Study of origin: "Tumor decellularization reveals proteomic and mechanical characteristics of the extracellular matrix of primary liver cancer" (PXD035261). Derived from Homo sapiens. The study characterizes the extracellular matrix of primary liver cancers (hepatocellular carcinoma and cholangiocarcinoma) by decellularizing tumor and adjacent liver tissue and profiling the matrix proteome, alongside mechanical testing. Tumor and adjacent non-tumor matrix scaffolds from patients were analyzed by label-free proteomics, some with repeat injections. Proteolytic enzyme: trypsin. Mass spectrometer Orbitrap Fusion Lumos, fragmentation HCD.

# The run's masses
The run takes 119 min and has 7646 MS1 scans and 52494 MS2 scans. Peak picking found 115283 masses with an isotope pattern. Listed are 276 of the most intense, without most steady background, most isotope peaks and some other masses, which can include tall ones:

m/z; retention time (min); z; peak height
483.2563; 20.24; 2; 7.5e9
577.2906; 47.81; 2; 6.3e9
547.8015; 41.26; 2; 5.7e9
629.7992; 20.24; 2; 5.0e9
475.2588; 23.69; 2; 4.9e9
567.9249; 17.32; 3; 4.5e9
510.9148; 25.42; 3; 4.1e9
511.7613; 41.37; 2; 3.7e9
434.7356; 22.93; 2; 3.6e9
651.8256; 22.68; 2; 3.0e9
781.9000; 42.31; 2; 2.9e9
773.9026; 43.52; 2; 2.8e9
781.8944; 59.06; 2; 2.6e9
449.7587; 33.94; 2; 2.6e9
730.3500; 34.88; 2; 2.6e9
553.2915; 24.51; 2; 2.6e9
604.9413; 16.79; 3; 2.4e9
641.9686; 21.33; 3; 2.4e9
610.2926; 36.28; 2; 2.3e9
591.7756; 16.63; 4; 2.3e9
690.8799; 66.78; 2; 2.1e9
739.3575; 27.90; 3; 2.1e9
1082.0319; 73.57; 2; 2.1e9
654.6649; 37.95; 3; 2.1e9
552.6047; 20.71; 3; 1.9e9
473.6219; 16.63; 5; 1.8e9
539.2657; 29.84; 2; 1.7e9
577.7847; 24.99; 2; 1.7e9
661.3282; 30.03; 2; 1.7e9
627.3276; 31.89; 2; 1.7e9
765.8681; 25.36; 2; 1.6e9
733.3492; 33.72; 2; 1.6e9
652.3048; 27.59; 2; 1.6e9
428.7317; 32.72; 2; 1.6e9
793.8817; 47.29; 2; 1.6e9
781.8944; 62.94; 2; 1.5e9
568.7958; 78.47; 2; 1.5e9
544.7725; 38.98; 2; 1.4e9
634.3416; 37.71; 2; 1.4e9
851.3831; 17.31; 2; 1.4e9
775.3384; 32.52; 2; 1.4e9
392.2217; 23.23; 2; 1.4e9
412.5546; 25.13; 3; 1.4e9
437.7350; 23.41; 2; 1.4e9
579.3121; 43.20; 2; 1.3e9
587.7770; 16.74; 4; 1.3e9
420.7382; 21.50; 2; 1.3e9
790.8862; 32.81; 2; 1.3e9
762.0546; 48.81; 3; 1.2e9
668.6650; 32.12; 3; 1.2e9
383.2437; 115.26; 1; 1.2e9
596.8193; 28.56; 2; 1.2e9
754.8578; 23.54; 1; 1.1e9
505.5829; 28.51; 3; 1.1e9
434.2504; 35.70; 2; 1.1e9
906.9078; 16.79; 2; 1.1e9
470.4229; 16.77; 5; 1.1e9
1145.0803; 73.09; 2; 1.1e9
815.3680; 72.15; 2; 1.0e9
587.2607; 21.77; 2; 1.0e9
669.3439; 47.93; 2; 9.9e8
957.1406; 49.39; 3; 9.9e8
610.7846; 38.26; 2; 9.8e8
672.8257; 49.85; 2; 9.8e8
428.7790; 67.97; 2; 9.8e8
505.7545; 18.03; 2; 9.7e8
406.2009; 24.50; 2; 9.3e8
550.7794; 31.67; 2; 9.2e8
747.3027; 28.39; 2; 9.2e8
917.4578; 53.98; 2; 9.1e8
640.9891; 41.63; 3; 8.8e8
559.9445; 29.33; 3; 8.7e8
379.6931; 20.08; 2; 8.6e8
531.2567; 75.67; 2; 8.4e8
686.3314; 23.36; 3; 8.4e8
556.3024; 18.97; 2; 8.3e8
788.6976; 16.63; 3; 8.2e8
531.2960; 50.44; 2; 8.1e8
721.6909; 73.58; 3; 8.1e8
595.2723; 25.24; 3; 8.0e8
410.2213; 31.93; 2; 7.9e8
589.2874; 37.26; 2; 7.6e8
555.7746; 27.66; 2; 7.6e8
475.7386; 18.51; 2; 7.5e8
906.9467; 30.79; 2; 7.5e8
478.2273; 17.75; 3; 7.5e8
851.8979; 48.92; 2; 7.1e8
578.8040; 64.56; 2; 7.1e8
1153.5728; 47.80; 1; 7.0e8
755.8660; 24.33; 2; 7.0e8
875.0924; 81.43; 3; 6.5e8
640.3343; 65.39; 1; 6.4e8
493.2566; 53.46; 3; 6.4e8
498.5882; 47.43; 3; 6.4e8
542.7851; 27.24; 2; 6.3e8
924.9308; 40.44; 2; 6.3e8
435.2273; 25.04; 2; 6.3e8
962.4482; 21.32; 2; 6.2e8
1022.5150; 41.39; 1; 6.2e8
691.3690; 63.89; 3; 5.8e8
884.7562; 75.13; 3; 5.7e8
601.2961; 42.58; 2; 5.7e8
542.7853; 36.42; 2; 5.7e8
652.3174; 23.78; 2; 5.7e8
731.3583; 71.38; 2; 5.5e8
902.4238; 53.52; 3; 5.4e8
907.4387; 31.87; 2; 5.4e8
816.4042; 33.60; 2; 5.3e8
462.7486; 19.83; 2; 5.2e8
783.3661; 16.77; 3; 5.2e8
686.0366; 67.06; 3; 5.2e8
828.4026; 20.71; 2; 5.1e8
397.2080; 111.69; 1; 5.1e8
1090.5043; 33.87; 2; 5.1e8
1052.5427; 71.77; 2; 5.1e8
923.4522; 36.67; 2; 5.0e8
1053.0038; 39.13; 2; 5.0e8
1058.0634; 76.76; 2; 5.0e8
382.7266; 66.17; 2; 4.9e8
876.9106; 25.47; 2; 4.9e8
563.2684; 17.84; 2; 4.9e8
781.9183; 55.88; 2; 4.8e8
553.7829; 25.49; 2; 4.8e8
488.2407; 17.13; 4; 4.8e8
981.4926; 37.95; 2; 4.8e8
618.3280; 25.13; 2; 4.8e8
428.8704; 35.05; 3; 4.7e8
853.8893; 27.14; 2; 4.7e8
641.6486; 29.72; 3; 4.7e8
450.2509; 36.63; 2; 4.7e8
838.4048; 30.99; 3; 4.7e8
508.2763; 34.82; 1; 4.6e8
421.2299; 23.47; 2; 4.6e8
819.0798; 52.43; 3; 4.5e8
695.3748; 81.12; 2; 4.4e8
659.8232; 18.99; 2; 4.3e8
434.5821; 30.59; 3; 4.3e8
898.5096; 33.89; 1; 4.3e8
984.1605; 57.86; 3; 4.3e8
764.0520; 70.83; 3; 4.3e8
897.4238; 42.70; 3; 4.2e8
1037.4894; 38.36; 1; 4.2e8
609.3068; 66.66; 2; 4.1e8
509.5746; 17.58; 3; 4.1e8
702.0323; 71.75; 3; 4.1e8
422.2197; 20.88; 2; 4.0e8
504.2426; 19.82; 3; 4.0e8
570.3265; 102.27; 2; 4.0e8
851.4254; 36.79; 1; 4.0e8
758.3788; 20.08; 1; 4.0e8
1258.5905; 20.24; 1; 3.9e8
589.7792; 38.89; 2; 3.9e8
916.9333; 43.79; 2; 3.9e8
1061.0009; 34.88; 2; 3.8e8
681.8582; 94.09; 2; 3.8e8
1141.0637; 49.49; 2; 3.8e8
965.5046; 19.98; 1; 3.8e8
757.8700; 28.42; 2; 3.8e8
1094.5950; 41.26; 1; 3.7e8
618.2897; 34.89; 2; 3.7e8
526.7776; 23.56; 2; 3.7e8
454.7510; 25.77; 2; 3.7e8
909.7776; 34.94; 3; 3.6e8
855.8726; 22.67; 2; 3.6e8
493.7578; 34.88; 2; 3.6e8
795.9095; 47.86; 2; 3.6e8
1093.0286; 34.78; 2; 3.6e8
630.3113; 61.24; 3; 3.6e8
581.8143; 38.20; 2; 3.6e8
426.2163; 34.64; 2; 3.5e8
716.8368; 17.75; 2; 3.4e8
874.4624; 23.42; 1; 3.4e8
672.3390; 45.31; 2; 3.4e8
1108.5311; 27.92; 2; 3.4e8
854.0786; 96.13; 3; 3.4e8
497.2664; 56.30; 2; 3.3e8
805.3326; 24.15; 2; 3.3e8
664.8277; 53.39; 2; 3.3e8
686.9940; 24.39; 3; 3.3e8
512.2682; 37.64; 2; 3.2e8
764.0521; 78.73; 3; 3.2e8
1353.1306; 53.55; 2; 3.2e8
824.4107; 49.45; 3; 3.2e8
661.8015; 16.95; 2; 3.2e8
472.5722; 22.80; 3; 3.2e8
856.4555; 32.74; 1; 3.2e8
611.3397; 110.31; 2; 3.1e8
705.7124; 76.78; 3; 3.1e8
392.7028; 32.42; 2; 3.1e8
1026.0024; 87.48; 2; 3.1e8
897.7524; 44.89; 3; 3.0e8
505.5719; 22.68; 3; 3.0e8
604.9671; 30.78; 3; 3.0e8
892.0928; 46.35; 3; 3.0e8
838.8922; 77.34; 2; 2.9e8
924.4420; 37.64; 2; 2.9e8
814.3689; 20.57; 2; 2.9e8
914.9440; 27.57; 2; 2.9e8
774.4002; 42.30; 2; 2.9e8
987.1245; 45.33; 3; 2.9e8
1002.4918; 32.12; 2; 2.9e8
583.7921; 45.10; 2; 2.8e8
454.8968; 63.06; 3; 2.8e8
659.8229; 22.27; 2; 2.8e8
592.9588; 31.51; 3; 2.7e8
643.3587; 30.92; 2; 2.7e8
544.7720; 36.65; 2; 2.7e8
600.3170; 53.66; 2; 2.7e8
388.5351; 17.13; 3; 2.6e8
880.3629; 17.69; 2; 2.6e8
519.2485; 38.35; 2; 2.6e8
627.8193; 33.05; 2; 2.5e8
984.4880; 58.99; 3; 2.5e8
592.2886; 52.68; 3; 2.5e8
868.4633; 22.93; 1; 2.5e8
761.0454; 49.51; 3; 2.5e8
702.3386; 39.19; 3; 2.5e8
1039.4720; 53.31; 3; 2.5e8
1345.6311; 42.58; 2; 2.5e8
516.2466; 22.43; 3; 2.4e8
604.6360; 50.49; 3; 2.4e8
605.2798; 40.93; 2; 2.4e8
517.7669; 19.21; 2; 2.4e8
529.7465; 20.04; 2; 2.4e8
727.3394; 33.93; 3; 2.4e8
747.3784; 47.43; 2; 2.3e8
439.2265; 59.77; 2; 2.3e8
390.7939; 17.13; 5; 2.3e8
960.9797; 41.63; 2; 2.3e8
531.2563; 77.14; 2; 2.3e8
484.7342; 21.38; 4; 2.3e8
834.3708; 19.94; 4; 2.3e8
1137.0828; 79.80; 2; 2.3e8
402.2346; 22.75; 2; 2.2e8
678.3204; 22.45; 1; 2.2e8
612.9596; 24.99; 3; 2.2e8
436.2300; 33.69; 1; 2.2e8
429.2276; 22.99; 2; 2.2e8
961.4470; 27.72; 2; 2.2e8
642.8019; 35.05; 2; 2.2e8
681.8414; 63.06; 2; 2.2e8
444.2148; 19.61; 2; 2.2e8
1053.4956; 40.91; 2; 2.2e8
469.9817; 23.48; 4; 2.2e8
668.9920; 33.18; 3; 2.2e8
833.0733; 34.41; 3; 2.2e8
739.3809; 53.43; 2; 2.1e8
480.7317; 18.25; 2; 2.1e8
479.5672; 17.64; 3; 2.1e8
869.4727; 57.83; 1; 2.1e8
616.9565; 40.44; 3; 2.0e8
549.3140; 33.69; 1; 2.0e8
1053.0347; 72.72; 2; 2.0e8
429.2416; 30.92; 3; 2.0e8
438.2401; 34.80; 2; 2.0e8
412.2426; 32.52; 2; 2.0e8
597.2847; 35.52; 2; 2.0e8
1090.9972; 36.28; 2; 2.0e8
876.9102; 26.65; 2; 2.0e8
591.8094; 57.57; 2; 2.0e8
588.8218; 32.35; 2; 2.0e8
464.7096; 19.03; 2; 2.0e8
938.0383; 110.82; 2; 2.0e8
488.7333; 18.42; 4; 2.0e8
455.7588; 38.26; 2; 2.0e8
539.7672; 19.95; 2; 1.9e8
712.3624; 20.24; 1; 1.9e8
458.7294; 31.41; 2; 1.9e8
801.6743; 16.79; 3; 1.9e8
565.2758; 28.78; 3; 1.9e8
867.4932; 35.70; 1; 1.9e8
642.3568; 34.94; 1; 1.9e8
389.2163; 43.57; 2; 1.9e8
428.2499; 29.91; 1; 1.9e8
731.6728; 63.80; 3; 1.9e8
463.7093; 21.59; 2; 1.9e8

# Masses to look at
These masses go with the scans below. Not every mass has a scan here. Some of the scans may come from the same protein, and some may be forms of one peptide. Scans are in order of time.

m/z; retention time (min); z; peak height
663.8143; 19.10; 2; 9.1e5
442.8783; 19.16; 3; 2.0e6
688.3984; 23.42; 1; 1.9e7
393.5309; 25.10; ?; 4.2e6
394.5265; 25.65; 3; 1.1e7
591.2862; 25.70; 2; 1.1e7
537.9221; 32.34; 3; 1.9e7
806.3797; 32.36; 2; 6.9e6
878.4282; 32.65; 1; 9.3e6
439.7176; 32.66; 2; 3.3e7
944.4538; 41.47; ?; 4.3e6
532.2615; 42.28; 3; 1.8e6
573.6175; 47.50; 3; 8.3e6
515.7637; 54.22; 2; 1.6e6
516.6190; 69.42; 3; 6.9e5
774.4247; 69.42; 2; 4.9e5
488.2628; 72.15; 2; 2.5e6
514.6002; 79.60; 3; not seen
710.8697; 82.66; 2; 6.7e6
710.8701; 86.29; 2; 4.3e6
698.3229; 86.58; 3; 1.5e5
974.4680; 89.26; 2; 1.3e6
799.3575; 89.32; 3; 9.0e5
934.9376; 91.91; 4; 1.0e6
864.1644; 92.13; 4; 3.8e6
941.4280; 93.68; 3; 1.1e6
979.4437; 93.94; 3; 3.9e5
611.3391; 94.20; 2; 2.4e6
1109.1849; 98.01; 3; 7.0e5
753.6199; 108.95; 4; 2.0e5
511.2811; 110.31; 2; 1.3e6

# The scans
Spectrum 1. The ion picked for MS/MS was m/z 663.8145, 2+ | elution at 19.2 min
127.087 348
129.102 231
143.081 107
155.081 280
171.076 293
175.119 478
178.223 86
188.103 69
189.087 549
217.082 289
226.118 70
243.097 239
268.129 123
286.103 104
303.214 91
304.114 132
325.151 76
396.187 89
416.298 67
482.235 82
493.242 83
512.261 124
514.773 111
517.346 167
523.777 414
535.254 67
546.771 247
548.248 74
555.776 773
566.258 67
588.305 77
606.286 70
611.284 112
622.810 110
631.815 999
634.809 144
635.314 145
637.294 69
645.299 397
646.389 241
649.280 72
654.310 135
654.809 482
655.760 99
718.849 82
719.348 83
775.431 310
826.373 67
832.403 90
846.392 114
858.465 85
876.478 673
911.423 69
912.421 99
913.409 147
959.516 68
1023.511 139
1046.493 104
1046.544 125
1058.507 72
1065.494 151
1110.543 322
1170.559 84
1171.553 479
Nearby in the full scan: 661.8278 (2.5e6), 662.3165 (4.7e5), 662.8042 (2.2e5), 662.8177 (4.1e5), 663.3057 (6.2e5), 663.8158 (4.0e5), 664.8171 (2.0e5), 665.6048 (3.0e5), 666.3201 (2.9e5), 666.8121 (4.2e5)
Ranked matches:
  SESM[+15.9949]TEETLKR (very high)
Peaks accounted for:
175.119  y1
303.214  y2
416.298  y3
517.346  y4
646.389  y5
775.431  y6
876.478  y7
1023.511  y8
512.261  y8++
1110.543  y9
555.776  y9++
217.082  b2
304.114  b3
858.465  y7-H2O
959.516  y8-CH4SO
1046.544  y9-CH4SO
523.777  y9-CH4SO++
546.771  y9-H2O++
286.103  b3-H2O
189.087  a2
631.815  parent-CH4SO++
654.809  parent-H2O++

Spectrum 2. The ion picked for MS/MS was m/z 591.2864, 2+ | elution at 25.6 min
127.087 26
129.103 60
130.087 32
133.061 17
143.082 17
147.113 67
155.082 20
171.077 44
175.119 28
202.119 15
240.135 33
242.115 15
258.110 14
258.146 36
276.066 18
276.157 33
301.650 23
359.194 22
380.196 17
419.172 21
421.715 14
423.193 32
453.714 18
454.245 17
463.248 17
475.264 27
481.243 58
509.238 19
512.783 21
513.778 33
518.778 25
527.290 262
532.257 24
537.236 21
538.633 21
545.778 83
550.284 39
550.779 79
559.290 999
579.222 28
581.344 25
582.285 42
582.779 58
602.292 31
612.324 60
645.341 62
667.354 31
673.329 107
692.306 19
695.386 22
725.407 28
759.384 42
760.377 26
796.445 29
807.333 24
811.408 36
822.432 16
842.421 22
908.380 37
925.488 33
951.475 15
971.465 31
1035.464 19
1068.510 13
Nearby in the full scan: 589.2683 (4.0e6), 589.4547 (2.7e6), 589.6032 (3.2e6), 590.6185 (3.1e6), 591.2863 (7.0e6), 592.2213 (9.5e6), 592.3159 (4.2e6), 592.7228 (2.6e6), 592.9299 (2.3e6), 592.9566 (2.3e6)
Ranked matches:
  M[+15.9949]RDILNM[+15.9949]EK (very high)
Peaks accounted for:
147.113  y1
276.157  y2
423.193  y3
537.236  y4
419.172  b3
532.257  b4
645.341  b5
759.384  b6
380.196  b6++
453.714  b7++
1035.464  b8
129.103  y1-H2O
130.087  y1-NH3
258.146  y2-H2O
359.194  y3-CH4SO
581.344  b5-CH4SO
695.386  b6-CH4SO
842.421  b7-CH4SO
971.465  b8-CH4SO
559.290  parent-CH4SO++
582.285  parent-H2O++
582.779  parent-NH3++

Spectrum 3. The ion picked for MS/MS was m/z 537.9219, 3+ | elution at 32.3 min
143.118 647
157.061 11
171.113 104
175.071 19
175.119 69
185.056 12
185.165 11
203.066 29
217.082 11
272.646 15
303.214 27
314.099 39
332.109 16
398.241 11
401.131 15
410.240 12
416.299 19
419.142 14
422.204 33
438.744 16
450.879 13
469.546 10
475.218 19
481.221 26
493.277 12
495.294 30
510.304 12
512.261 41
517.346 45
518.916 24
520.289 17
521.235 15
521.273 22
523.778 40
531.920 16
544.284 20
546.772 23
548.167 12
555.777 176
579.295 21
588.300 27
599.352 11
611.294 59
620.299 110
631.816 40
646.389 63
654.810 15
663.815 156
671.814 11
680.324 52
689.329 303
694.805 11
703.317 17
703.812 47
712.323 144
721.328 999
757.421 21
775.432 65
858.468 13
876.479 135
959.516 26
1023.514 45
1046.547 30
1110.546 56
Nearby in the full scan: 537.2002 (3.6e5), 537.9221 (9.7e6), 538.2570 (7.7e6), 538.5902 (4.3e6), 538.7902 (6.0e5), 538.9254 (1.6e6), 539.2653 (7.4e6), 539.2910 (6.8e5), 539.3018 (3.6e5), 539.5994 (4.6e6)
Compared with scan 1, the neutral mass is about 285.13 Da heavier. Shared peaks include that scan's y4, y5, y6, y7, y8, y8++, y9 and y9++.
Ranked matches:
  GLN[+0.9840]SESM[+15.9949]TEETLKR (very high)
Peaks accounted for:
175.119  y1
303.214  y2
416.299  y3
517.346  y4
646.389  y5
775.432  y6
876.479  y7
438.744  y7++
1023.514  y8
512.261  y8++
1110.546  y9
555.777  y9++
620.299  y10++
663.815  y11++
721.328  y12++
481.221  y12+++
518.916  y13+++
171.113  b2
757.421  y6-H2O
858.468  y7-H2O
959.516  y8-CH4SO
1046.547  y9-CH4SO
523.778  y9-CH4SO++
546.772  y9-H2O++
588.300  y10-CH4SO++
611.294  y10-H2O++
631.816  y11-CH4SO++
654.810  y11-H2O++
689.329  y12-CH4SO++
712.323  y12-H2O++
143.118  a2
531.920  parent-H2O+++
175.071  internal N[+0.9840]S-CO
185.056  internal N[+0.9840]S-H2O
203.066  internal N[+0.9840]S
217.082  internal SE
314.099  internal N[+0.9840]SE-H2O
332.109  internal N[+0.9840]SE
419.142  internal N[+0.9840]SES

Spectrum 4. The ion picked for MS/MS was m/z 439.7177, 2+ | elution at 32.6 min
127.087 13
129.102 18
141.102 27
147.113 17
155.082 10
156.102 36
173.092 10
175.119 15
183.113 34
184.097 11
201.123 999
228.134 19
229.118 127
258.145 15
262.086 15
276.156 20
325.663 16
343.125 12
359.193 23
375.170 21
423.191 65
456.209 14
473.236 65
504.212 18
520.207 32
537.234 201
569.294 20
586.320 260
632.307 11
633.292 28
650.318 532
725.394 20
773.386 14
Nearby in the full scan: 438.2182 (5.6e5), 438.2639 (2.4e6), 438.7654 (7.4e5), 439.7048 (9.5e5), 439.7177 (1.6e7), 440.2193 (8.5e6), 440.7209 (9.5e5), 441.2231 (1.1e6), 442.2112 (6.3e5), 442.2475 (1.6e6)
Against scan 2, this peptide measures about 303.14 Da lighter. Shared peaks include that scan's y1, y2, y3 and y4. Shifted by that mass: scan 2's b4 to 229.118 (b2 here).
Ranked matches:
  DILNM[+15.9949]EK (very high)
Peaks accounted for:
147.113  y1
276.156  y2
423.191  y3
537.234  y4
650.318  y5
325.663  y5++
229.118  b2
129.102  y1-H2O
258.145  y2-H2O
359.193  y3-CH4SO
473.236  y4-CH4SO
520.207  y4-NH3
586.320  y5-CH4SO
632.307  y5-H2O
633.292  y5-NH3
201.123  a2
228.134  internal LN
262.086  internal NM[+15.9949]
375.170  internal LNM[+15.9949]
504.212  internal LNM[+15.9949]E

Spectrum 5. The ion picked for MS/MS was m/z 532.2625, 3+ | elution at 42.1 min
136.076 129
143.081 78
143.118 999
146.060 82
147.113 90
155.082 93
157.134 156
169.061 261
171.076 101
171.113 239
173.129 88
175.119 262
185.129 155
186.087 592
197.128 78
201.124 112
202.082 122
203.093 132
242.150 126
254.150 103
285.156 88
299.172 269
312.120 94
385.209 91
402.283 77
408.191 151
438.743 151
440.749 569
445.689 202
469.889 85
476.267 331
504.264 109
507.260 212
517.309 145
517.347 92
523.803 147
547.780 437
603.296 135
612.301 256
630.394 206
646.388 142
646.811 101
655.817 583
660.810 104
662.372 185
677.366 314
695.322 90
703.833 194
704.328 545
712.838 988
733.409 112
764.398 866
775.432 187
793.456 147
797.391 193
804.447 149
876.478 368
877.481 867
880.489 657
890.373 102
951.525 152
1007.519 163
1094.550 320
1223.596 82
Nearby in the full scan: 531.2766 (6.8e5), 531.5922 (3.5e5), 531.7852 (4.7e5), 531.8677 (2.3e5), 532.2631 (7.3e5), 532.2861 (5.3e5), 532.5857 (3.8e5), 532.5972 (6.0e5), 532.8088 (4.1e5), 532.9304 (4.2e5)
Relative to scan 3, the neutral mass is about 16.98 Da lighter. Recurring here: that scan's b2, y1, y4, y5, y6, y7 and y7++. Shifted by that mass, divided by the ion's charge: scan 3's y12++ to 712.838.
Ranked matches:
  GLNSESMTEETLKR (very high)
Peaks accounted for:
175.119  y1
517.347  y4
646.388  y5
775.432  y6
876.478  y7
438.743  y7++
1007.519  y8
504.264  y8++
1094.550  y9
547.780  y9++
1223.596  y10
612.301  y10++
655.817  y11++
712.838  y12++
171.113  b2
285.156  b3
603.296  y10-H2O++
646.811  y11-H2O++
703.833  y12-H2O++
704.328  y12-NH3++
143.118  a2
202.082  internal NS

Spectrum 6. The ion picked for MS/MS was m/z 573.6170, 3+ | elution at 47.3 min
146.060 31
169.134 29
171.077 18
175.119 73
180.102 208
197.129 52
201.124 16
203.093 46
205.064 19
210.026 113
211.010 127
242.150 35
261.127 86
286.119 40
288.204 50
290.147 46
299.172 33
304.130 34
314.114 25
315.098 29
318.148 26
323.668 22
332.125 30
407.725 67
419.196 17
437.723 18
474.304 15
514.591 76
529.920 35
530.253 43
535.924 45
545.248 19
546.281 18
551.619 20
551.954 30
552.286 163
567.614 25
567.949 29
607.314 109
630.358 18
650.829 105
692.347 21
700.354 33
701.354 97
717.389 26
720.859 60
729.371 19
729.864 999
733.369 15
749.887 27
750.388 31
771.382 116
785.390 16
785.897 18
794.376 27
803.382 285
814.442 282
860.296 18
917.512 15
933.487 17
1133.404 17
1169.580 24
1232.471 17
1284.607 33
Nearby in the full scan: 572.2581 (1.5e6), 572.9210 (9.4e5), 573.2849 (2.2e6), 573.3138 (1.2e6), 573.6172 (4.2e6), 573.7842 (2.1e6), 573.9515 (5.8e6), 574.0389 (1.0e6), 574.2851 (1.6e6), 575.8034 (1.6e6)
Ranked matches:
  IM[+15.9949]GTSPLQ[+0.9840]IDRAEDR (high)
Peaks accounted for:
175.119  y1
290.147  y2
323.668  y5++
437.723  y7++
607.314  y10++
701.354  y12++
729.864  y13++
803.382  y14++
535.924  y14+++
261.127  b2
318.148  b3
419.196  b4
650.829  b12++
692.347  y12-H2O++
720.859  y13-H2O++
771.382  y14-CH4SO++
794.376  y14-H2O++
197.129  b2-CH4SO
552.286  parent-CH4SO+++
567.614  parent-H2O+++
205.064  internal M[+15.9949]G
567.949  parent-H2O+++ 13C

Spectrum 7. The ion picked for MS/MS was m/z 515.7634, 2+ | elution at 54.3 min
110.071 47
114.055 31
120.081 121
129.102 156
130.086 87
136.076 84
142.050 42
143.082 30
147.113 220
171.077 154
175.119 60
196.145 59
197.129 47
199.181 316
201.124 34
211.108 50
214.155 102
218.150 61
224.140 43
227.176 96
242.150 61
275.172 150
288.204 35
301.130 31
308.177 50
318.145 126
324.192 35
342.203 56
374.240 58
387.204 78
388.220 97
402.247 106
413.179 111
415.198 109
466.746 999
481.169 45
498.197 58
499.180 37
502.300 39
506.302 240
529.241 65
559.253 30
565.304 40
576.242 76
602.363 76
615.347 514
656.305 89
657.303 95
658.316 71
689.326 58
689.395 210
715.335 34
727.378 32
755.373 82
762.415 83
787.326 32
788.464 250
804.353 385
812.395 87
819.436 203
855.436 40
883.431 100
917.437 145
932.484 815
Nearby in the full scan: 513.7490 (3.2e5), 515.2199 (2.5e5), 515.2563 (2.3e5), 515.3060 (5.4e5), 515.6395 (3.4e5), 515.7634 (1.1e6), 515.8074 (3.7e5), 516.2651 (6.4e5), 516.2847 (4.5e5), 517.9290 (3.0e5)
Ranked matches:
  ILDIYHQE (very high)
Peaks accounted for:
413.179  y3
576.242  y4
689.326  y5
804.353  y6
917.437  y7
227.176  b2
342.203  b3
787.326  y6-NH3
324.192  b3-H2O
199.181  a2
110.071  H immonium
136.076  Y immonium

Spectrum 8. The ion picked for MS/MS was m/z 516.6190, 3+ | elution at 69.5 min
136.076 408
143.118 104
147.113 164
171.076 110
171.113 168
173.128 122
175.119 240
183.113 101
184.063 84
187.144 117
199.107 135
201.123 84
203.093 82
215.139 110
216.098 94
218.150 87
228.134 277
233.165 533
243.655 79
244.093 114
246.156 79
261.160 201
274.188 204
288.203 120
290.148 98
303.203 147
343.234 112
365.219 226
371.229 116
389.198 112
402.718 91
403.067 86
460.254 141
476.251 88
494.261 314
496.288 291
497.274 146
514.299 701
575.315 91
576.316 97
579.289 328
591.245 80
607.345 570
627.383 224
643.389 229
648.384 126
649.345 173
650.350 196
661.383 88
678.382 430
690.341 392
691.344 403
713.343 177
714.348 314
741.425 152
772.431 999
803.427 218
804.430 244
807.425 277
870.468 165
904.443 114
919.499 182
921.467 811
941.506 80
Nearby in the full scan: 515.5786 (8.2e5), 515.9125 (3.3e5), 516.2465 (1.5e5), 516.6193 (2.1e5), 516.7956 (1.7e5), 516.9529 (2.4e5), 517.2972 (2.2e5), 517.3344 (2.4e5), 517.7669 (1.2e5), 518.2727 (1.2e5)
Ranked matches:
  KAVNTLNEALEFAK (very high)
Peaks accounted for:
147.113  y1
218.150  y2
365.219  y3
183.113  y3++
494.261  y4
607.345  y5
678.382  y6
807.425  y7
921.467  y8
514.299  b5
627.383  b6
741.425  b7
870.468  b8
941.506  b9
201.123  y2-NH3
476.251  y4-H2O
904.443  y8-NH3
496.288  b5-H2O
497.274  b5-NH3

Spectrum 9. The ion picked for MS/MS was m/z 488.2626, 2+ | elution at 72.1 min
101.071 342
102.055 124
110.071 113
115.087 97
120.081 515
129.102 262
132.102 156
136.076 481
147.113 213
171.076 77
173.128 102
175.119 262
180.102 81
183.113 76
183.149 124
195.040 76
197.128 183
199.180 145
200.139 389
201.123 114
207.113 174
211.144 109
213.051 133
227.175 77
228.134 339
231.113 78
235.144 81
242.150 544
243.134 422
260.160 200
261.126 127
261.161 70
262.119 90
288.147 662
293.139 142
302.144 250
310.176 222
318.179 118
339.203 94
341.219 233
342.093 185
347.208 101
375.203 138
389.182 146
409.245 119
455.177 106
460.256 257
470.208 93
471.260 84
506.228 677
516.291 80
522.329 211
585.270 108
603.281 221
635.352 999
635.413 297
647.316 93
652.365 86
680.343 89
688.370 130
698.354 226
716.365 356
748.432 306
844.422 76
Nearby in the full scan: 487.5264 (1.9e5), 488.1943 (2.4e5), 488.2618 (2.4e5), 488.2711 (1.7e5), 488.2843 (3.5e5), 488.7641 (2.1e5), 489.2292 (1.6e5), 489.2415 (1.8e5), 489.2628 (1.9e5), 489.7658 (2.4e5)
Ranked matches:
  IM[+15.9949]GTSPLQI (very high)
Peaks accounted for:
132.102  y1
260.160  y2
261.126  b2
506.228  b5
603.281  b6
716.365  b7
844.422  b8
242.150  y2-H2O
243.134  y2-NH3
197.128  b2-CH4SO
585.270  b6-H2O
652.365  b7-CH4SO
698.354  b7-H2O
688.370  a7
101.071  Q immonium

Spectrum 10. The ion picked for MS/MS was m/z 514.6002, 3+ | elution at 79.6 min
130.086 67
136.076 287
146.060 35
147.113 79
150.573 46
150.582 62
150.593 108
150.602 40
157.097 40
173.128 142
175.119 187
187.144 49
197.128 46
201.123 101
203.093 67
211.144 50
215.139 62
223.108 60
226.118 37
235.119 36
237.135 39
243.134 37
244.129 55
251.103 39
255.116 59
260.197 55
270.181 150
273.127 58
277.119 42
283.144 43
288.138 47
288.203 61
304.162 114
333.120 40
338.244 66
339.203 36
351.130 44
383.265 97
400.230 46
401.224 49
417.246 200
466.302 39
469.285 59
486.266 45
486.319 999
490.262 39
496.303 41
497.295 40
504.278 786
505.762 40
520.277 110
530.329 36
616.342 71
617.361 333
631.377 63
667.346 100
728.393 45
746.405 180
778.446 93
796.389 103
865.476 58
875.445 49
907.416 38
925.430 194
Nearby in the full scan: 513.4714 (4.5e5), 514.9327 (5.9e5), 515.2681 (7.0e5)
Ranked matches:
  DKLYFEELSLER (very high)
Peaks accounted for:
175.119  y1
304.162  y2
417.246  y3
504.278  y4
617.361  y5
746.405  y6
875.445  y7
244.129  b2
520.277  b4
667.346  b5
796.389  b6
925.430  b7
486.266  y4-H2O
728.393  y6-H2O
226.118  b2-H2O
339.203  b3-H2O
907.416  b7-H2O
173.128  internal LS-CO
201.123  internal LS
215.139  internal EL-CO
243.134  internal EL
277.119  internal FE
136.076  Y immonium

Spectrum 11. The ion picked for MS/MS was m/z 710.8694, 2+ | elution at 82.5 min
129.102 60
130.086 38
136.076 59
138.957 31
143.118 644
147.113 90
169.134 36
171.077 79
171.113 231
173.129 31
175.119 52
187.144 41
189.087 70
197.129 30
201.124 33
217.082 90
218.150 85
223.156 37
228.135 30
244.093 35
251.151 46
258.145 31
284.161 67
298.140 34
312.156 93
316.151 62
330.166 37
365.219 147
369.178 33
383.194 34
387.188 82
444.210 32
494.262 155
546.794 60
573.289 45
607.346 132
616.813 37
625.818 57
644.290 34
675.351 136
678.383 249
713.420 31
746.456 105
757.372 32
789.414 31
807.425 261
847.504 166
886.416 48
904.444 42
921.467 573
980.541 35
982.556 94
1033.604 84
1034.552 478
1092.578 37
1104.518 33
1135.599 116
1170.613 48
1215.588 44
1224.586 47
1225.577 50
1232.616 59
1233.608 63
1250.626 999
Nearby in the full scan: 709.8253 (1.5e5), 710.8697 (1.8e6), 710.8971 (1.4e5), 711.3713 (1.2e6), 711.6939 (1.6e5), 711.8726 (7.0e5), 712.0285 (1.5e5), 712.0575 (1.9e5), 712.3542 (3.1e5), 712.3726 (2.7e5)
Against scan 8, this peptide measures about 127.11 Da lighter. Recurring here: scan 8's y1, y2, y3, y4, y5, y6, y7 and y8. Shifted by that mass: that scan's b5 to 387.188 (b4 here).
Ranked matches:
  AVN[+0.9840]TLNEALEFAK (very high)
Peaks accounted for:
147.113  y1
218.150  y2
365.219  y3
494.262  y4
607.346  y5
678.383  y6
807.425  y7
921.467  y8
1034.552  y9
1135.599  y10
1250.626  y11
625.818  y11++
675.351  y12++
171.113  b2
387.188  b4
129.102  y1-H2O
130.086  y1-NH3
201.124  y2-NH3
789.414  y7-H2O
904.444  y8-NH3
1232.616  y11-H2O
1233.608  y11-NH3
616.813  y11-H2O++
369.178  b4-H2O
143.118  a2
258.145  a3
189.087  internal N[+0.9840]T-CO
217.082  internal N[+0.9840]T
228.135  internal LN
244.093  internal NE
298.140  internal VN[+0.9840]T-H2O
312.156  internal N[+0.9840]TL-H2O
316.151  internal VN[+0.9840]T
330.166  internal N[+0.9840]TL
444.210  internal N[+0.9840]TLN

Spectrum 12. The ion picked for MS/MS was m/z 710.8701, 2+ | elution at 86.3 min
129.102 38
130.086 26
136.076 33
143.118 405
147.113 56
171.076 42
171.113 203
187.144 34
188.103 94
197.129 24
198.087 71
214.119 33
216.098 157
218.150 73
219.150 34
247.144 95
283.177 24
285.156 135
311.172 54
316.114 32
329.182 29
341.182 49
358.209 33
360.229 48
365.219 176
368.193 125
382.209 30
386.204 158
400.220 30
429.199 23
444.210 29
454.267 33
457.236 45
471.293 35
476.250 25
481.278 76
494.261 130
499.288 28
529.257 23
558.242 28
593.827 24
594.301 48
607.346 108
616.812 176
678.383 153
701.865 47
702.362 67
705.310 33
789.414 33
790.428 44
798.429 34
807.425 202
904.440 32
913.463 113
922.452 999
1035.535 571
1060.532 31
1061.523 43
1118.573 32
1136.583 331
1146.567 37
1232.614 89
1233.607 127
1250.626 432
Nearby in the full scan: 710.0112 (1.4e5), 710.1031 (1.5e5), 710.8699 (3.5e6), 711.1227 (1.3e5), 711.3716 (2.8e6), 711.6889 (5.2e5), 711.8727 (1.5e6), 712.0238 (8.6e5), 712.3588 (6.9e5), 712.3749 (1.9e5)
The same precursor as scan 11, but 4 min later. A modification may sit on another residue here, which would move the fragments between the two sites. Shared peaks include that scan's y1, y2, y3, y4, y5, y6, y7 and y11.
Ranked matches:
  AVNTLN[+0.9840]EALEFAK (very high)
Peaks accounted for:
147.113  y1
218.150  y2
365.219  y3
494.261  y4
607.346  y5
678.383  y6
807.425  y7
922.452  y8
1035.535  y9
1136.583  y10
1250.626  y11
171.113  b2
285.156  b3
386.204  b4
499.288  b5
129.102  y1-H2O
130.086  y1-NH3
476.250  y4-H2O
789.414  y7-H2O
904.440  y8-H2O
1118.573  y10-H2O
1232.614  y11-H2O
1233.607  y11-NH3
616.812  y11-H2O++
368.193  b4-H2O
481.278  b5-H2O
143.118  a2
358.209  a4
471.293  a5
701.865  parent-H2O++
702.362  parent-NH3++
188.103  internal NT-CO
198.087  internal NT-H2O
214.119  internal VN
216.098  internal NT
311.172  internal NTL-H2O
316.114  internal N[+0.9840]EA
329.182  internal NTL
429.199  internal LN[+0.9840]EA
444.210  internal NTLN[+0.9840]

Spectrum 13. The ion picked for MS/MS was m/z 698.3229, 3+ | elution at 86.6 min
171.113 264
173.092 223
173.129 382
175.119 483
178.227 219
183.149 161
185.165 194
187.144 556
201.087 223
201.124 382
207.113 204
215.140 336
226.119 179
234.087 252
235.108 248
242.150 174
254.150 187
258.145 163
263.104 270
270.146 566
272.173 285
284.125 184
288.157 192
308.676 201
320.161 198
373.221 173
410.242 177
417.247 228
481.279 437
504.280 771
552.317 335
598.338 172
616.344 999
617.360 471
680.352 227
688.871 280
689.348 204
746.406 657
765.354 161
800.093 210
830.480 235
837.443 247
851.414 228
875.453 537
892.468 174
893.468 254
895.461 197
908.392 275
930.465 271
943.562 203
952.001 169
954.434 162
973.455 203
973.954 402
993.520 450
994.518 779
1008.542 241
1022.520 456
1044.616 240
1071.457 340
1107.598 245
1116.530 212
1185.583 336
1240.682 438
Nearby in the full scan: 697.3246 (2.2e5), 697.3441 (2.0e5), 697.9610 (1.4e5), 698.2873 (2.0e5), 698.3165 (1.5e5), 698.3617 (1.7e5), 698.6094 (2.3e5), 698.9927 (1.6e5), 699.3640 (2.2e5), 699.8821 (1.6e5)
Compared with scan 10, this peptide measures about 551.17 Da heavier. The peaks in common include scan 10's y1, y3, y4, y5, y6 and y7. Shifted by that mass: scan 10's b4 to 1071.457 (b8 here).
Ranked matches:
  FDEC[+57.0215]DKLYFEELSLER (very high)
Peaks accounted for:
175.119  y1
417.247  y3
504.280  y4
617.360  y5
746.406  y6
875.453  y7
1022.520  y8
1185.583  y9
851.414  y13++
973.455  y15++
263.104  b2
908.392  b7
1071.457  b8
235.108  a2
552.317  internal KLYF
973.954  y15++ 13C

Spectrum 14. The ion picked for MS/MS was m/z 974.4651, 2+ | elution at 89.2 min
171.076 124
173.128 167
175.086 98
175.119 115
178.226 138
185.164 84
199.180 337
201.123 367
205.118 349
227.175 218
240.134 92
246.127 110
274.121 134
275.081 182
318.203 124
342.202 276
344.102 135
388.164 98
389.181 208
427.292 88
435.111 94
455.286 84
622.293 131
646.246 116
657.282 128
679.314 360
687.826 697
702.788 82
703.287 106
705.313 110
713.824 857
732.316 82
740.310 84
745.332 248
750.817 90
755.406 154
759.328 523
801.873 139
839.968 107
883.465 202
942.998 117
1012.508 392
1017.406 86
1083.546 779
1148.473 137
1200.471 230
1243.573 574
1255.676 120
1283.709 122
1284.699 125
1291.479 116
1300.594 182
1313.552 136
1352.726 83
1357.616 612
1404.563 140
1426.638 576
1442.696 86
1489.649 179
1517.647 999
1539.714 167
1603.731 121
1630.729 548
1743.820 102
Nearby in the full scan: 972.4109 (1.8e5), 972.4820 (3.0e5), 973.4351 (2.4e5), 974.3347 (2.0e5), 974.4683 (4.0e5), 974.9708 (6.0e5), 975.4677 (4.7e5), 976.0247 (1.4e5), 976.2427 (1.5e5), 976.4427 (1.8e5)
Ranked matches:
  ILDIYHQEAC[+57.0215]GGC[+57.0215]IISV (very high)
Peaks accounted for:
205.118  y2
318.203  y3
227.175  b2
342.202  b3
455.286  b4
755.406  b6
883.465  b7
1012.508  b8
1083.546  b9
1243.573  b10
622.293  b10++
1300.594  b11
1357.616  b12
679.314  b12++
1517.647  b13
759.328  b13++
1630.729  b14
1743.820  b15
1313.552  y12-NH3
657.282  y12-NH3++
750.817  b13-NH3++
199.180  a2
427.292  a4
1489.649  a13
173.128  internal IS-CO
201.123  internal IS
246.127  internal C[+57.0215]I-CO
274.121  internal C[+57.0215]I
275.081  internal C[+57.0215]GG
388.164  internal GGC[+57.0215]I
435.111  internal C[+57.0215]GGC[+57.0215]

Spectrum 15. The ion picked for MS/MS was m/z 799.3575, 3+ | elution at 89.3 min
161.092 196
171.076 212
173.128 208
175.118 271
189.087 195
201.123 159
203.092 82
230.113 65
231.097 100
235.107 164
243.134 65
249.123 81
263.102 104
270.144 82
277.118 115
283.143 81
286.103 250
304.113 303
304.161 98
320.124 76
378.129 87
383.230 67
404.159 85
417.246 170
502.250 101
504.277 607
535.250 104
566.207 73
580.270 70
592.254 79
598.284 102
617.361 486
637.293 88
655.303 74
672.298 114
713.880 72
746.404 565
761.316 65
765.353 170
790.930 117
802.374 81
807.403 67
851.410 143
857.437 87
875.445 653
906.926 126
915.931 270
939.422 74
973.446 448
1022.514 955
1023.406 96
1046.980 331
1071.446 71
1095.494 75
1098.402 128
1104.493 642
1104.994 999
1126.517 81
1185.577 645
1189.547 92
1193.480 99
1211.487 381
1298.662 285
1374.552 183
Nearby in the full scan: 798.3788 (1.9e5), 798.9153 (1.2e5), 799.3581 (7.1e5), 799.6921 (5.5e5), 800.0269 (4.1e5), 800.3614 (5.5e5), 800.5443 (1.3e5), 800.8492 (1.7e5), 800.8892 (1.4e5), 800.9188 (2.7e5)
Against scan 13, the neutral mass is about 303.10 Da heavier. Recurring here: that scan's y4, y5, y6, y7, y8, y9, y13++ and y15++. Moved by the same mass: scan 13's b2 to 566.207 (b5 here), b7 to 1211.487 (b10 here), b8 to 1374.552 (b11 here).
Ranked matches:
  STDFDEC[+57.0215]DKLYFEELSLER (very high)
Peaks accounted for:
175.118  y1
304.161  y2
417.246  y3
504.277  y4
617.361  y5
746.404  y6
875.445  y7
1022.514  y8
1185.577  y9
1298.662  y10
713.880  y11++
851.410  y13++
915.931  y14++
973.446  y15++
1046.980  y16++
1104.493  y17++
189.087  b2
304.113  b3
566.207  b5
1098.402  b9
1211.487  b10
1374.552  b11
761.316  b12++
857.437  y7-H2O
906.926  y14-H2O++
1095.494  y17-H2O++
171.076  b2-H2O
286.103  b3-H2O
1193.480  b10-H2O
161.092  a2
173.128  internal LS-CO
201.123  internal LS
235.107  internal DF-CO
243.134  internal EL
249.123  internal FE-CO
263.102  internal DF
277.118  internal FE
378.129  internal DFD
404.159  internal C[+57.0215]DK
1104.994  y17++ 13C

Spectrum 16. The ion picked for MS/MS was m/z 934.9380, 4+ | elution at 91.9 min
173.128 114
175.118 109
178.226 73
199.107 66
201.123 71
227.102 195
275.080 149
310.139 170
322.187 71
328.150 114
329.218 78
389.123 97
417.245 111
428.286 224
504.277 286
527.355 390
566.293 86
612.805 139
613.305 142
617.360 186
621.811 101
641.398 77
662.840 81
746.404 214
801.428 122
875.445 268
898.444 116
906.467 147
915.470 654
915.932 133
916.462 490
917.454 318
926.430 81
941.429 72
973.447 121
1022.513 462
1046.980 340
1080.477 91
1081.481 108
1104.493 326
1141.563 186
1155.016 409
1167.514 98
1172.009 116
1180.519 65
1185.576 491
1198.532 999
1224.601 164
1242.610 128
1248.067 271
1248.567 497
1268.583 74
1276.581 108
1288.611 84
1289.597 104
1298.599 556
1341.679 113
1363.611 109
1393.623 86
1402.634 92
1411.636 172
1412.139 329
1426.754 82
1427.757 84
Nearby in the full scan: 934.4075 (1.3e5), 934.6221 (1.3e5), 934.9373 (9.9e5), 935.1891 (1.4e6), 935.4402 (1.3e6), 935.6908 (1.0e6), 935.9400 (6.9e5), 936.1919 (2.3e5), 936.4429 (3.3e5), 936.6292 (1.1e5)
Relative to scan 15, this peptide measures about 1340.67 Da heavier. Shared peaks include scan 15's y6, y7, y8, y9, y14++, y15++, y16++ and y17++.
Ranked matches:
  KTVVVNC[+57.0215]NPETVSTDFDEC[+57.0215]DKLYFEELSLER (very high)
Peaks accounted for:
175.118  y1
417.245  y3
504.277  y4
617.360  y5
746.404  y6
875.445  y7
1022.513  y8
1185.576  y9
1426.754  y11
915.932  y14++
973.447  y15++
1046.980  y16++
1104.493  y17++
1155.016  y18++
1198.532  y19++
1248.067  y20++
1298.599  y21++
1411.636  y23++
941.429  y23+++
329.218  b3
428.286  b4
527.355  b5
641.398  b6
801.428  b7
915.470  b8
1141.563  b10
1242.610  b11
621.811  b11++
1341.679  b12
1276.581  b22++
1402.634  y23-H2O++
898.444  b8-NH3
1224.601  b11-H2O
612.805  b11-H2O++
173.128  internal TV-CO
199.107  internal PE-CO
201.123  internal TV
227.102  internal PE
275.080  internal NC[+57.0215]
310.139  internal PET-H2O
328.150  internal PET
389.123  internal NC[+57.0215]N
613.305  b11-H2O++ 13C
1248.567  y20++ 13C
1412.139  y23++ 13C
1427.757  y11 13C

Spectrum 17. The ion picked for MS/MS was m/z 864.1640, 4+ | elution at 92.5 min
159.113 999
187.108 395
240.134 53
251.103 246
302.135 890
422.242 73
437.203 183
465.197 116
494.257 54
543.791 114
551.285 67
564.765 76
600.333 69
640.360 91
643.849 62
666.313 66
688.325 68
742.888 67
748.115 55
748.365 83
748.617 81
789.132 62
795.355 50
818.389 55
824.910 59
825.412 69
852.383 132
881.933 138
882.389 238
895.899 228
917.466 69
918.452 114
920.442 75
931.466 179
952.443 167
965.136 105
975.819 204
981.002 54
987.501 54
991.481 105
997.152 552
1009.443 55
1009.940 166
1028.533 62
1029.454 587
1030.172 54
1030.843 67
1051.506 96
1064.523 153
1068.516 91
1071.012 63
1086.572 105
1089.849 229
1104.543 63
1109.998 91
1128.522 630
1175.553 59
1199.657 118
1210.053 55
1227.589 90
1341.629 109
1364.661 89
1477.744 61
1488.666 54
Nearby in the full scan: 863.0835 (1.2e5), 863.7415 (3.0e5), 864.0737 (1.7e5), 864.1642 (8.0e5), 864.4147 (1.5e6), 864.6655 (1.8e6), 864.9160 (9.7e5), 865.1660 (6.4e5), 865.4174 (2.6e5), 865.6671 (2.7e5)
Ranked matches:
  SVDYPC[+57.0215]LLRPSYVLSGSAM[+15.9949]NVVFSEDEM[+15.9949]KK (very high)
Peaks accounted for:
422.242  y3
551.285  y4
666.313  y5
795.355  y6
882.389  y7
1029.454  y8
1128.522  y9
564.765  y9++
1227.589  y10
1341.629  y11
1488.666  y12
852.383  y15++
895.899  y16++
952.443  y17++
1175.553  y21++
997.152  y26+++
1051.506  y27+++
1089.849  y28+++
187.108  b2
302.135  b3
465.197  b4
1104.543  b9
818.389  y7-CH4SO
1064.523  y9-CH4SO
920.442  y17-CH4SO++
159.113  a2
437.203  a4
251.103  internal SY
640.360  internal PC[+57.0215]LLR

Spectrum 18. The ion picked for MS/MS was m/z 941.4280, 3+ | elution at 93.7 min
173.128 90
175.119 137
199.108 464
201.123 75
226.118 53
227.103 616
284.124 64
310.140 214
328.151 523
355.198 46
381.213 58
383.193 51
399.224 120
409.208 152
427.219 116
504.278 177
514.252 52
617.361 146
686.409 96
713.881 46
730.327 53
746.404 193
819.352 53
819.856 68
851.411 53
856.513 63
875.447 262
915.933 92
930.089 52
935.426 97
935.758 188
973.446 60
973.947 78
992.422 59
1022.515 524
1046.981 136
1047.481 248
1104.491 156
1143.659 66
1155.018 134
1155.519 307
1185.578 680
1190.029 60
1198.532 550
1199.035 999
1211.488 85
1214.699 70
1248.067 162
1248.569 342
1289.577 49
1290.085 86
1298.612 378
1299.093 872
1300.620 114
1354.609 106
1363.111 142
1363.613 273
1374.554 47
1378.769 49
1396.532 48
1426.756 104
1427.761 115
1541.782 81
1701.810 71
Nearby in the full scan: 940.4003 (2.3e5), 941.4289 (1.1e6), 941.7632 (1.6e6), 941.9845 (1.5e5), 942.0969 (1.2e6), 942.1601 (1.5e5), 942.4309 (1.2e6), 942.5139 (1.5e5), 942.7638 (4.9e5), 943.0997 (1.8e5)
Compared with scan 15, this peptide measures about 426.21 Da heavier. The peaks in common include that scan's y8, y9, y11++, y13++, y14++, y15++, y16++ and y17++. Moved by the same mass: scan 15's b3 to 730.327 (b7 here), b5 to 992.422 (b9 here).
Ranked matches:
  PETVSTDFDEC[+57.0215]DKLYFEELSLER (very high)
Peaks accounted for:
175.119  y1
504.278  y4
617.361  y5
746.404  y6
875.447  y7
1022.515  y8
1185.578  y9
1426.756  y11
713.881  y11++
1541.782  y12
1701.810  y13
851.411  y13++
915.933  y14++
973.446  y15++
1046.981  y16++
1104.491  y17++
1155.018  y18++
1198.532  y19++
1248.067  y20++
1363.111  y22++
227.103  b2
328.151  b3
427.219  b4
514.252  b5
730.327  b7
992.422  b9
1396.532  b12
819.352  b14++
1190.029  y19-NH3++
1289.577  y21-H2O++
1290.085  y21-NH3++
1354.609  y22-NH3++
310.140  b3-H2O
409.208  b4-H2O
199.108  a2
399.224  a4
935.426  parent-H2O+++
935.758  parent-NH3+++
173.128  internal TV-CO
201.123  internal TV
819.856  b14++ 13C
973.947  y15++ 13C
1047.481  y16++ 13C
1155.519  y18++ 13C
1199.035  y19++ 13C
1248.569  y20++ 13C
1363.613  y22++ 13C
1427.761  y11 13C

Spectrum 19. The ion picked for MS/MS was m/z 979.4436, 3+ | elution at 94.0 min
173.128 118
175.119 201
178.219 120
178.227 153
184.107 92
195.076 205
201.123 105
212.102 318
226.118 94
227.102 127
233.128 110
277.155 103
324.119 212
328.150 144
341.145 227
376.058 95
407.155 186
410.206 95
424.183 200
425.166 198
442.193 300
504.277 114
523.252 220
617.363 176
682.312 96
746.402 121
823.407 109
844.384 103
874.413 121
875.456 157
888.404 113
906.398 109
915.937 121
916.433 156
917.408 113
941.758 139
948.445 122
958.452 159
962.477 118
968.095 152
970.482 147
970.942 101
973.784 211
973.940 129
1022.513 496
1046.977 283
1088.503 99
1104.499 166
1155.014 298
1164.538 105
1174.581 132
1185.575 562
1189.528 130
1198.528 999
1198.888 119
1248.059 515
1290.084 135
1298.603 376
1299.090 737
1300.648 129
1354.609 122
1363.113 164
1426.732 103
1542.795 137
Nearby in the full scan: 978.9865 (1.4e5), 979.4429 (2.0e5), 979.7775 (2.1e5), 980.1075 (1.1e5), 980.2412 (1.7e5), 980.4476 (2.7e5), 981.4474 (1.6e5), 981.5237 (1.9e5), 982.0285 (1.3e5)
Against scan 18, the neutral mass is about 114.05 Da heavier. The peaks in common include that scan's y9, y14++, y16++, y17++, y18++, y19++, y20++ and y22++. Shifted by that mass: that scan's b2 to 341.145 (b3 here), b3 to 442.193 (b4 here).
Ranked matches:
  NPETVSTDFDEC[+57.0215]DKLYFEELSLER (very high)
Peaks accounted for:
175.119  y1
504.277  y4
617.363  y5
746.402  y6
875.456  y7
1022.513  y8
1185.575  y9
915.937  y14++
1046.977  y16++
1104.499  y17++
1155.014  y18++
1198.528  y19++
1248.059  y20++
1298.603  y21++
1363.113  y22++
212.102  b2
341.145  b3
442.193  b4
1189.528  y19-H2O++
1290.084  y21-NH3++
1354.609  y22-NH3++
195.076  b2-NH3
324.119  b3-NH3
424.183  b4-H2O
425.166  b4-NH3
523.252  b5-H2O
184.107  a2
173.128  internal TV-CO
201.123  internal TV
227.102  internal PE
277.155  internal LY
328.150  internal PET
916.433  y14++ 13C

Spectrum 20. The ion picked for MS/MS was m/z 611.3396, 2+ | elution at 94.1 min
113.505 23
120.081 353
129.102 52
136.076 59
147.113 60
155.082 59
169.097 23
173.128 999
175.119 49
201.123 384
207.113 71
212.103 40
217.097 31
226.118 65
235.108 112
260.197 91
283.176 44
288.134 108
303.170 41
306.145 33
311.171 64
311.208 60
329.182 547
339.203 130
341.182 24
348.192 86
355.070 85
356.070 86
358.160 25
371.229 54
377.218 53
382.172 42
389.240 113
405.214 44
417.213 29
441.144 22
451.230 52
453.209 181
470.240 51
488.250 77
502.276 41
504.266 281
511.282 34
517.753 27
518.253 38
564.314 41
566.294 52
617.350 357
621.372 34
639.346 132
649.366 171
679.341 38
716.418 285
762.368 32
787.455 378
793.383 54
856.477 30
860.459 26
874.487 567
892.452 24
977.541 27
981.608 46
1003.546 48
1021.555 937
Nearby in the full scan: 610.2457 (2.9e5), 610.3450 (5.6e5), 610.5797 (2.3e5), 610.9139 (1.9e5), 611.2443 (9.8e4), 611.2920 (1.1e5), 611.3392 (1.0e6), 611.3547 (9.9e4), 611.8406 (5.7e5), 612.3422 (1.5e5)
Ranked matches:
  SIFSAVLDELK (very high)
Peaks accounted for:
147.113  y1
260.197  y2
389.240  y3
504.266  y4
617.350  y5
716.418  y6
787.455  y7
874.487  y8
1021.555  y9
511.282  y9++
201.123  b2
348.192  b3
129.102  y1-H2O
371.229  y3-H2O
856.477  y8-H2O
1003.546  y9-H2O
502.276  y9-H2O++
417.213  b4-H2O
488.250  b5-H2O
173.128  a2
207.113  internal FS-CO
217.097  internal FS-H2O
235.108  internal FS
288.134  internal FSA-H2O
306.145  internal FSA
358.160  internal LDE
405.214  internal FSAV
120.081  F immonium

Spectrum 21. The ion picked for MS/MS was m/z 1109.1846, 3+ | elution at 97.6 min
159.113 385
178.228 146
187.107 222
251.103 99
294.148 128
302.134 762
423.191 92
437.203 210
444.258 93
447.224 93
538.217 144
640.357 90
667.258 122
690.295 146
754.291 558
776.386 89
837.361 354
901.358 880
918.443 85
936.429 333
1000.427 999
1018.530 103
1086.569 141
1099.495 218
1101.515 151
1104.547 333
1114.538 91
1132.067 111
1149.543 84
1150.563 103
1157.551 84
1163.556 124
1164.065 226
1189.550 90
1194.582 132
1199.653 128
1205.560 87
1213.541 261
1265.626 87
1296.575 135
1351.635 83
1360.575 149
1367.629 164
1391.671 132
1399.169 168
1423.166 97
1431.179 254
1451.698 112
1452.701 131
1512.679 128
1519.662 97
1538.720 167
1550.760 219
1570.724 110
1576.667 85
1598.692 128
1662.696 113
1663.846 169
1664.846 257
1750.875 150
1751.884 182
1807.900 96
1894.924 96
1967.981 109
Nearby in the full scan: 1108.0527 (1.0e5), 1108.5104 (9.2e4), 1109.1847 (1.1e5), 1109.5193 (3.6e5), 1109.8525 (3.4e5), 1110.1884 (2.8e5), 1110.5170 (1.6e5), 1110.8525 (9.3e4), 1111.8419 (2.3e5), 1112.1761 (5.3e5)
Compared with scan 17, this peptide measures about 128.09 Da lighter. Shared peaks include scan 17's b2, b3 and b9. Shifted by that mass: that scan's y3 to 294.148 (y2 here), y4 to 423.191 (y3 here), y5 to 538.217 (y4 here), y6 to 667.258 (y5 here), y7 to 754.291 (y6 here).
Ranked matches:
  SVDYPC[+57.0215]LLRPSYVLSGSAM[+15.9949]NVVFSEDEM[+15.9949]K (very high)
Peaks accounted for:
294.148  y2
423.191  y3
538.217  y4
667.258  y5
754.291  y6
901.358  y7
1000.427  y8
1099.495  y9
1213.541  y10
1360.575  y11
1662.696  y15
1189.550  y21++
1431.179  y25++
187.107  b2
302.134  b3
1104.547  b9
1451.698  b12
1550.760  b13
1663.846  b14
1750.875  b15
1807.900  b16
1894.924  b17
1163.556  b21++
690.295  y6-CH4SO
837.361  y7-CH4SO
936.429  y8-CH4SO
1149.543  y10-CH4SO
1296.575  y11-CH4SO
1598.692  y15-CH4SO
1157.551  y21-CH4SO++
1399.169  y25-CH4SO++
159.113  a2
251.103  internal SY
447.224  internal PSYV
640.357  internal PC[+57.0215]LLR
1164.065  b21++ 13C
1452.701  b12 13C
1664.846  b14 13C
1751.884  b15 13C

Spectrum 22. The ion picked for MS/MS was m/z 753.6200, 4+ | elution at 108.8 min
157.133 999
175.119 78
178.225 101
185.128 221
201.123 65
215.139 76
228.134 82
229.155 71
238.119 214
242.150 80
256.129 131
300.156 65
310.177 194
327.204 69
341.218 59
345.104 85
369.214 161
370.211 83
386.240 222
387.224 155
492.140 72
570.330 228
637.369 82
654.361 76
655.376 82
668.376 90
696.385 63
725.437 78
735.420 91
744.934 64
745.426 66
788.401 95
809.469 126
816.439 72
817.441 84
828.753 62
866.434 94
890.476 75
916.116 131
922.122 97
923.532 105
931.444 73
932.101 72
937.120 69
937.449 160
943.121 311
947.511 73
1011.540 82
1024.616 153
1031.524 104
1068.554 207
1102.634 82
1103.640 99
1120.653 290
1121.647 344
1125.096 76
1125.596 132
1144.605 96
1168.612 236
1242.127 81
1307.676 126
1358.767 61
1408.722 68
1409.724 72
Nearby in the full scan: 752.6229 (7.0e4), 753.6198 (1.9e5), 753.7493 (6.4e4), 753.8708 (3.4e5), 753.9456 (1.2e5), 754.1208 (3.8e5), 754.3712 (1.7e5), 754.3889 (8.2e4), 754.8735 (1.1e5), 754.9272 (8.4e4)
Ranked matches:
  AIDDNM[+15.9949]SLDEIEKLTYIDKW[+31.9898]FLYK (high)
Peaks accounted for:
310.177  y2
570.330  y4
788.401  y5
1031.524  y7
1144.605  y8
1307.676  y9
1408.722  y10
1068.554  y16++
1125.096  y17++
1168.612  y18++
1242.127  y19++
866.434  y20+++
943.121  y22+++
185.128  b2
300.156  b3
157.133  a2
345.104  internal DDN
492.140  internal DDNM[+15.9949]
1125.596  y17++ 13C
1409.724  y10 13C

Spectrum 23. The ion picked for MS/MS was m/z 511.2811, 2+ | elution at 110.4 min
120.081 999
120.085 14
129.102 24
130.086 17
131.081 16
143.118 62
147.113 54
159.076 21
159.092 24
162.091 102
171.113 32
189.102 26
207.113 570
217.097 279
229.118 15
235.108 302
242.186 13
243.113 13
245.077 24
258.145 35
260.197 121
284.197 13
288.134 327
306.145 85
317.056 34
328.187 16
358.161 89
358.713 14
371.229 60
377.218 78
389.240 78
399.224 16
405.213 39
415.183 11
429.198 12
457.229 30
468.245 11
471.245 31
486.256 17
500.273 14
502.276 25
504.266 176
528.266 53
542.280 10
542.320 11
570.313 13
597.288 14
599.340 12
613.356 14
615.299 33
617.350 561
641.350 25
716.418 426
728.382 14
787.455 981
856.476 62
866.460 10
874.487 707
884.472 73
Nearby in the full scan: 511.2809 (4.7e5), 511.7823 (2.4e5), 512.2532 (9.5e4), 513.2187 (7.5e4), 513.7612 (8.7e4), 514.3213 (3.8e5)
Compared with scan 20, the neutral mass is about 200.12 Da lighter. Recurring here: scan 20's y1, y2, y3, y4, y5, y6, y7 and y8.
Ranked matches:
  FSAVLDELK (very high)
Peaks accounted for:
147.113  y1
260.197  y2
389.240  y3
504.266  y4
617.350  y5
716.418  y6
358.713  y6++
787.455  y7
874.487  y8
235.108  b2
306.145  b3
405.213  b4
129.102  y1-H2O
130.086  y1-NH3
242.186  y2-H2O
371.229  y3-H2O
486.256  y4-H2O
599.340  y5-H2O
856.476  y8-H2O
217.097  b2-H2O
288.134  b3-H2O
207.113  a2
377.218  a4
502.276  parent-H2O++
131.081  internal SA-CO
143.118  internal AV-CO
159.076  internal SA
171.113  internal AV
229.118  internal LD
245.077  internal DE
258.145  internal SAV
284.197  internal AVL
328.187  internal VLD
358.161  internal LDE
399.224  internal AVLD
457.229  internal VLDE
471.245  internal LDEL
120.081  F immonium

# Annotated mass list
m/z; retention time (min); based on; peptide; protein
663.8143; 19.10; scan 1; SESM[+15.9949]TEETLKR; CPS1
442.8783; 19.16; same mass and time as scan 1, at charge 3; SESM[+15.9949]TEETLKR; CPS1
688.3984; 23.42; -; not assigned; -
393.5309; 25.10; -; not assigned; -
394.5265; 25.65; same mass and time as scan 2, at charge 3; M[+15.9949]RDILNM[+15.9949]EK; CPS1
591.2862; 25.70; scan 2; M[+15.9949]RDILNM[+15.9949]EK; CPS1
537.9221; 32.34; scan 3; GLN[+0.9840]SESM[+15.9949]TEETLKR; CPS1
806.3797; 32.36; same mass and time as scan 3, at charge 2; GLN[+0.9840]SESM[+15.9949]TEETLKR; CPS1
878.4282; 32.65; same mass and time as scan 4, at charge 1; DILNM[+15.9949]EK; CPS1
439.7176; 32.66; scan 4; DILNM[+15.9949]EK; CPS1
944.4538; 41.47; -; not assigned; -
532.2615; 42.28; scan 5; GLNSESMTEETLKR; CPS1
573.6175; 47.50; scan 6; IM[+15.9949]GTSPLQ[+0.9840]IDRAEDR; CPS1
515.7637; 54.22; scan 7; ILDIYHQE; CPS1
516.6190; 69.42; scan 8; KAVNTLNEALEFAK; CPS1
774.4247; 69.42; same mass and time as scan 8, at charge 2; KAVNTLNEALEFAK; CPS1
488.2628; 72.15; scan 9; IM[+15.9949]GTSPLQI; CPS1
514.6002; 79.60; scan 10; DKLYFEELSLER; CPS1
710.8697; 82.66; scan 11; AVN[+0.9840]TLNEALEFAK; CPS1
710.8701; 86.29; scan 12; AVNTLN[+0.9840]EALEFAK; CPS1
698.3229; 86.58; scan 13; FDEC[+57.0215]DKLYFEELSLER; CPS1
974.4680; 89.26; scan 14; ILDIYHQEAC[+57.0215]GGC[+57.0215]IISV; CPS1
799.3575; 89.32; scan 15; STDFDEC[+57.0215]DKLYFEELSLER; CPS1
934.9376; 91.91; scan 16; KTVVVNC[+57.0215]NPETVSTDFDEC[+57.0215]DKLYFEELSLER; CPS1
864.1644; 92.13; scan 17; SVDYPC[+57.0215]LLRPSYVLSGSAM[+15.9949]NVVFSEDEM[+15.9949]KK; CPS1
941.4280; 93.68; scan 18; PETVSTDFDEC[+57.0215]DKLYFEELSLER; CPS1
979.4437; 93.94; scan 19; NPETVSTDFDEC[+57.0215]DKLYFEELSLER; CPS1
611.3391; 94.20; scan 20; SIFSAVLDELK; CPS1
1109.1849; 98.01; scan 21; SVDYPC[+57.0215]LLRPSYVLSGSAM[+15.9949]NVVFSEDEM[+15.9949]K; CPS1
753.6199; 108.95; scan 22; AIDDNM[+15.9949]SLDEIEKLTYIDKW[+31.9898]FLYK; CPS1
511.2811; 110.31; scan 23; FSAVLDELK; CPS1

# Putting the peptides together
- Scans 1, 2, 3, 4, 5, 6, 7, 8, 9, 10, 11, 12, 13, 14, 15, 16, 17, 18, 19, 20, 21, 22 and 23: 21 peptides of Carbamoyl-phosphate synthase [ammonia], mitochondrial (CPS1, P31327). These scans cover residues 857-889, 893-906, 1009-1056, 1075-1100 and 1107-1150 of its 1500 residues.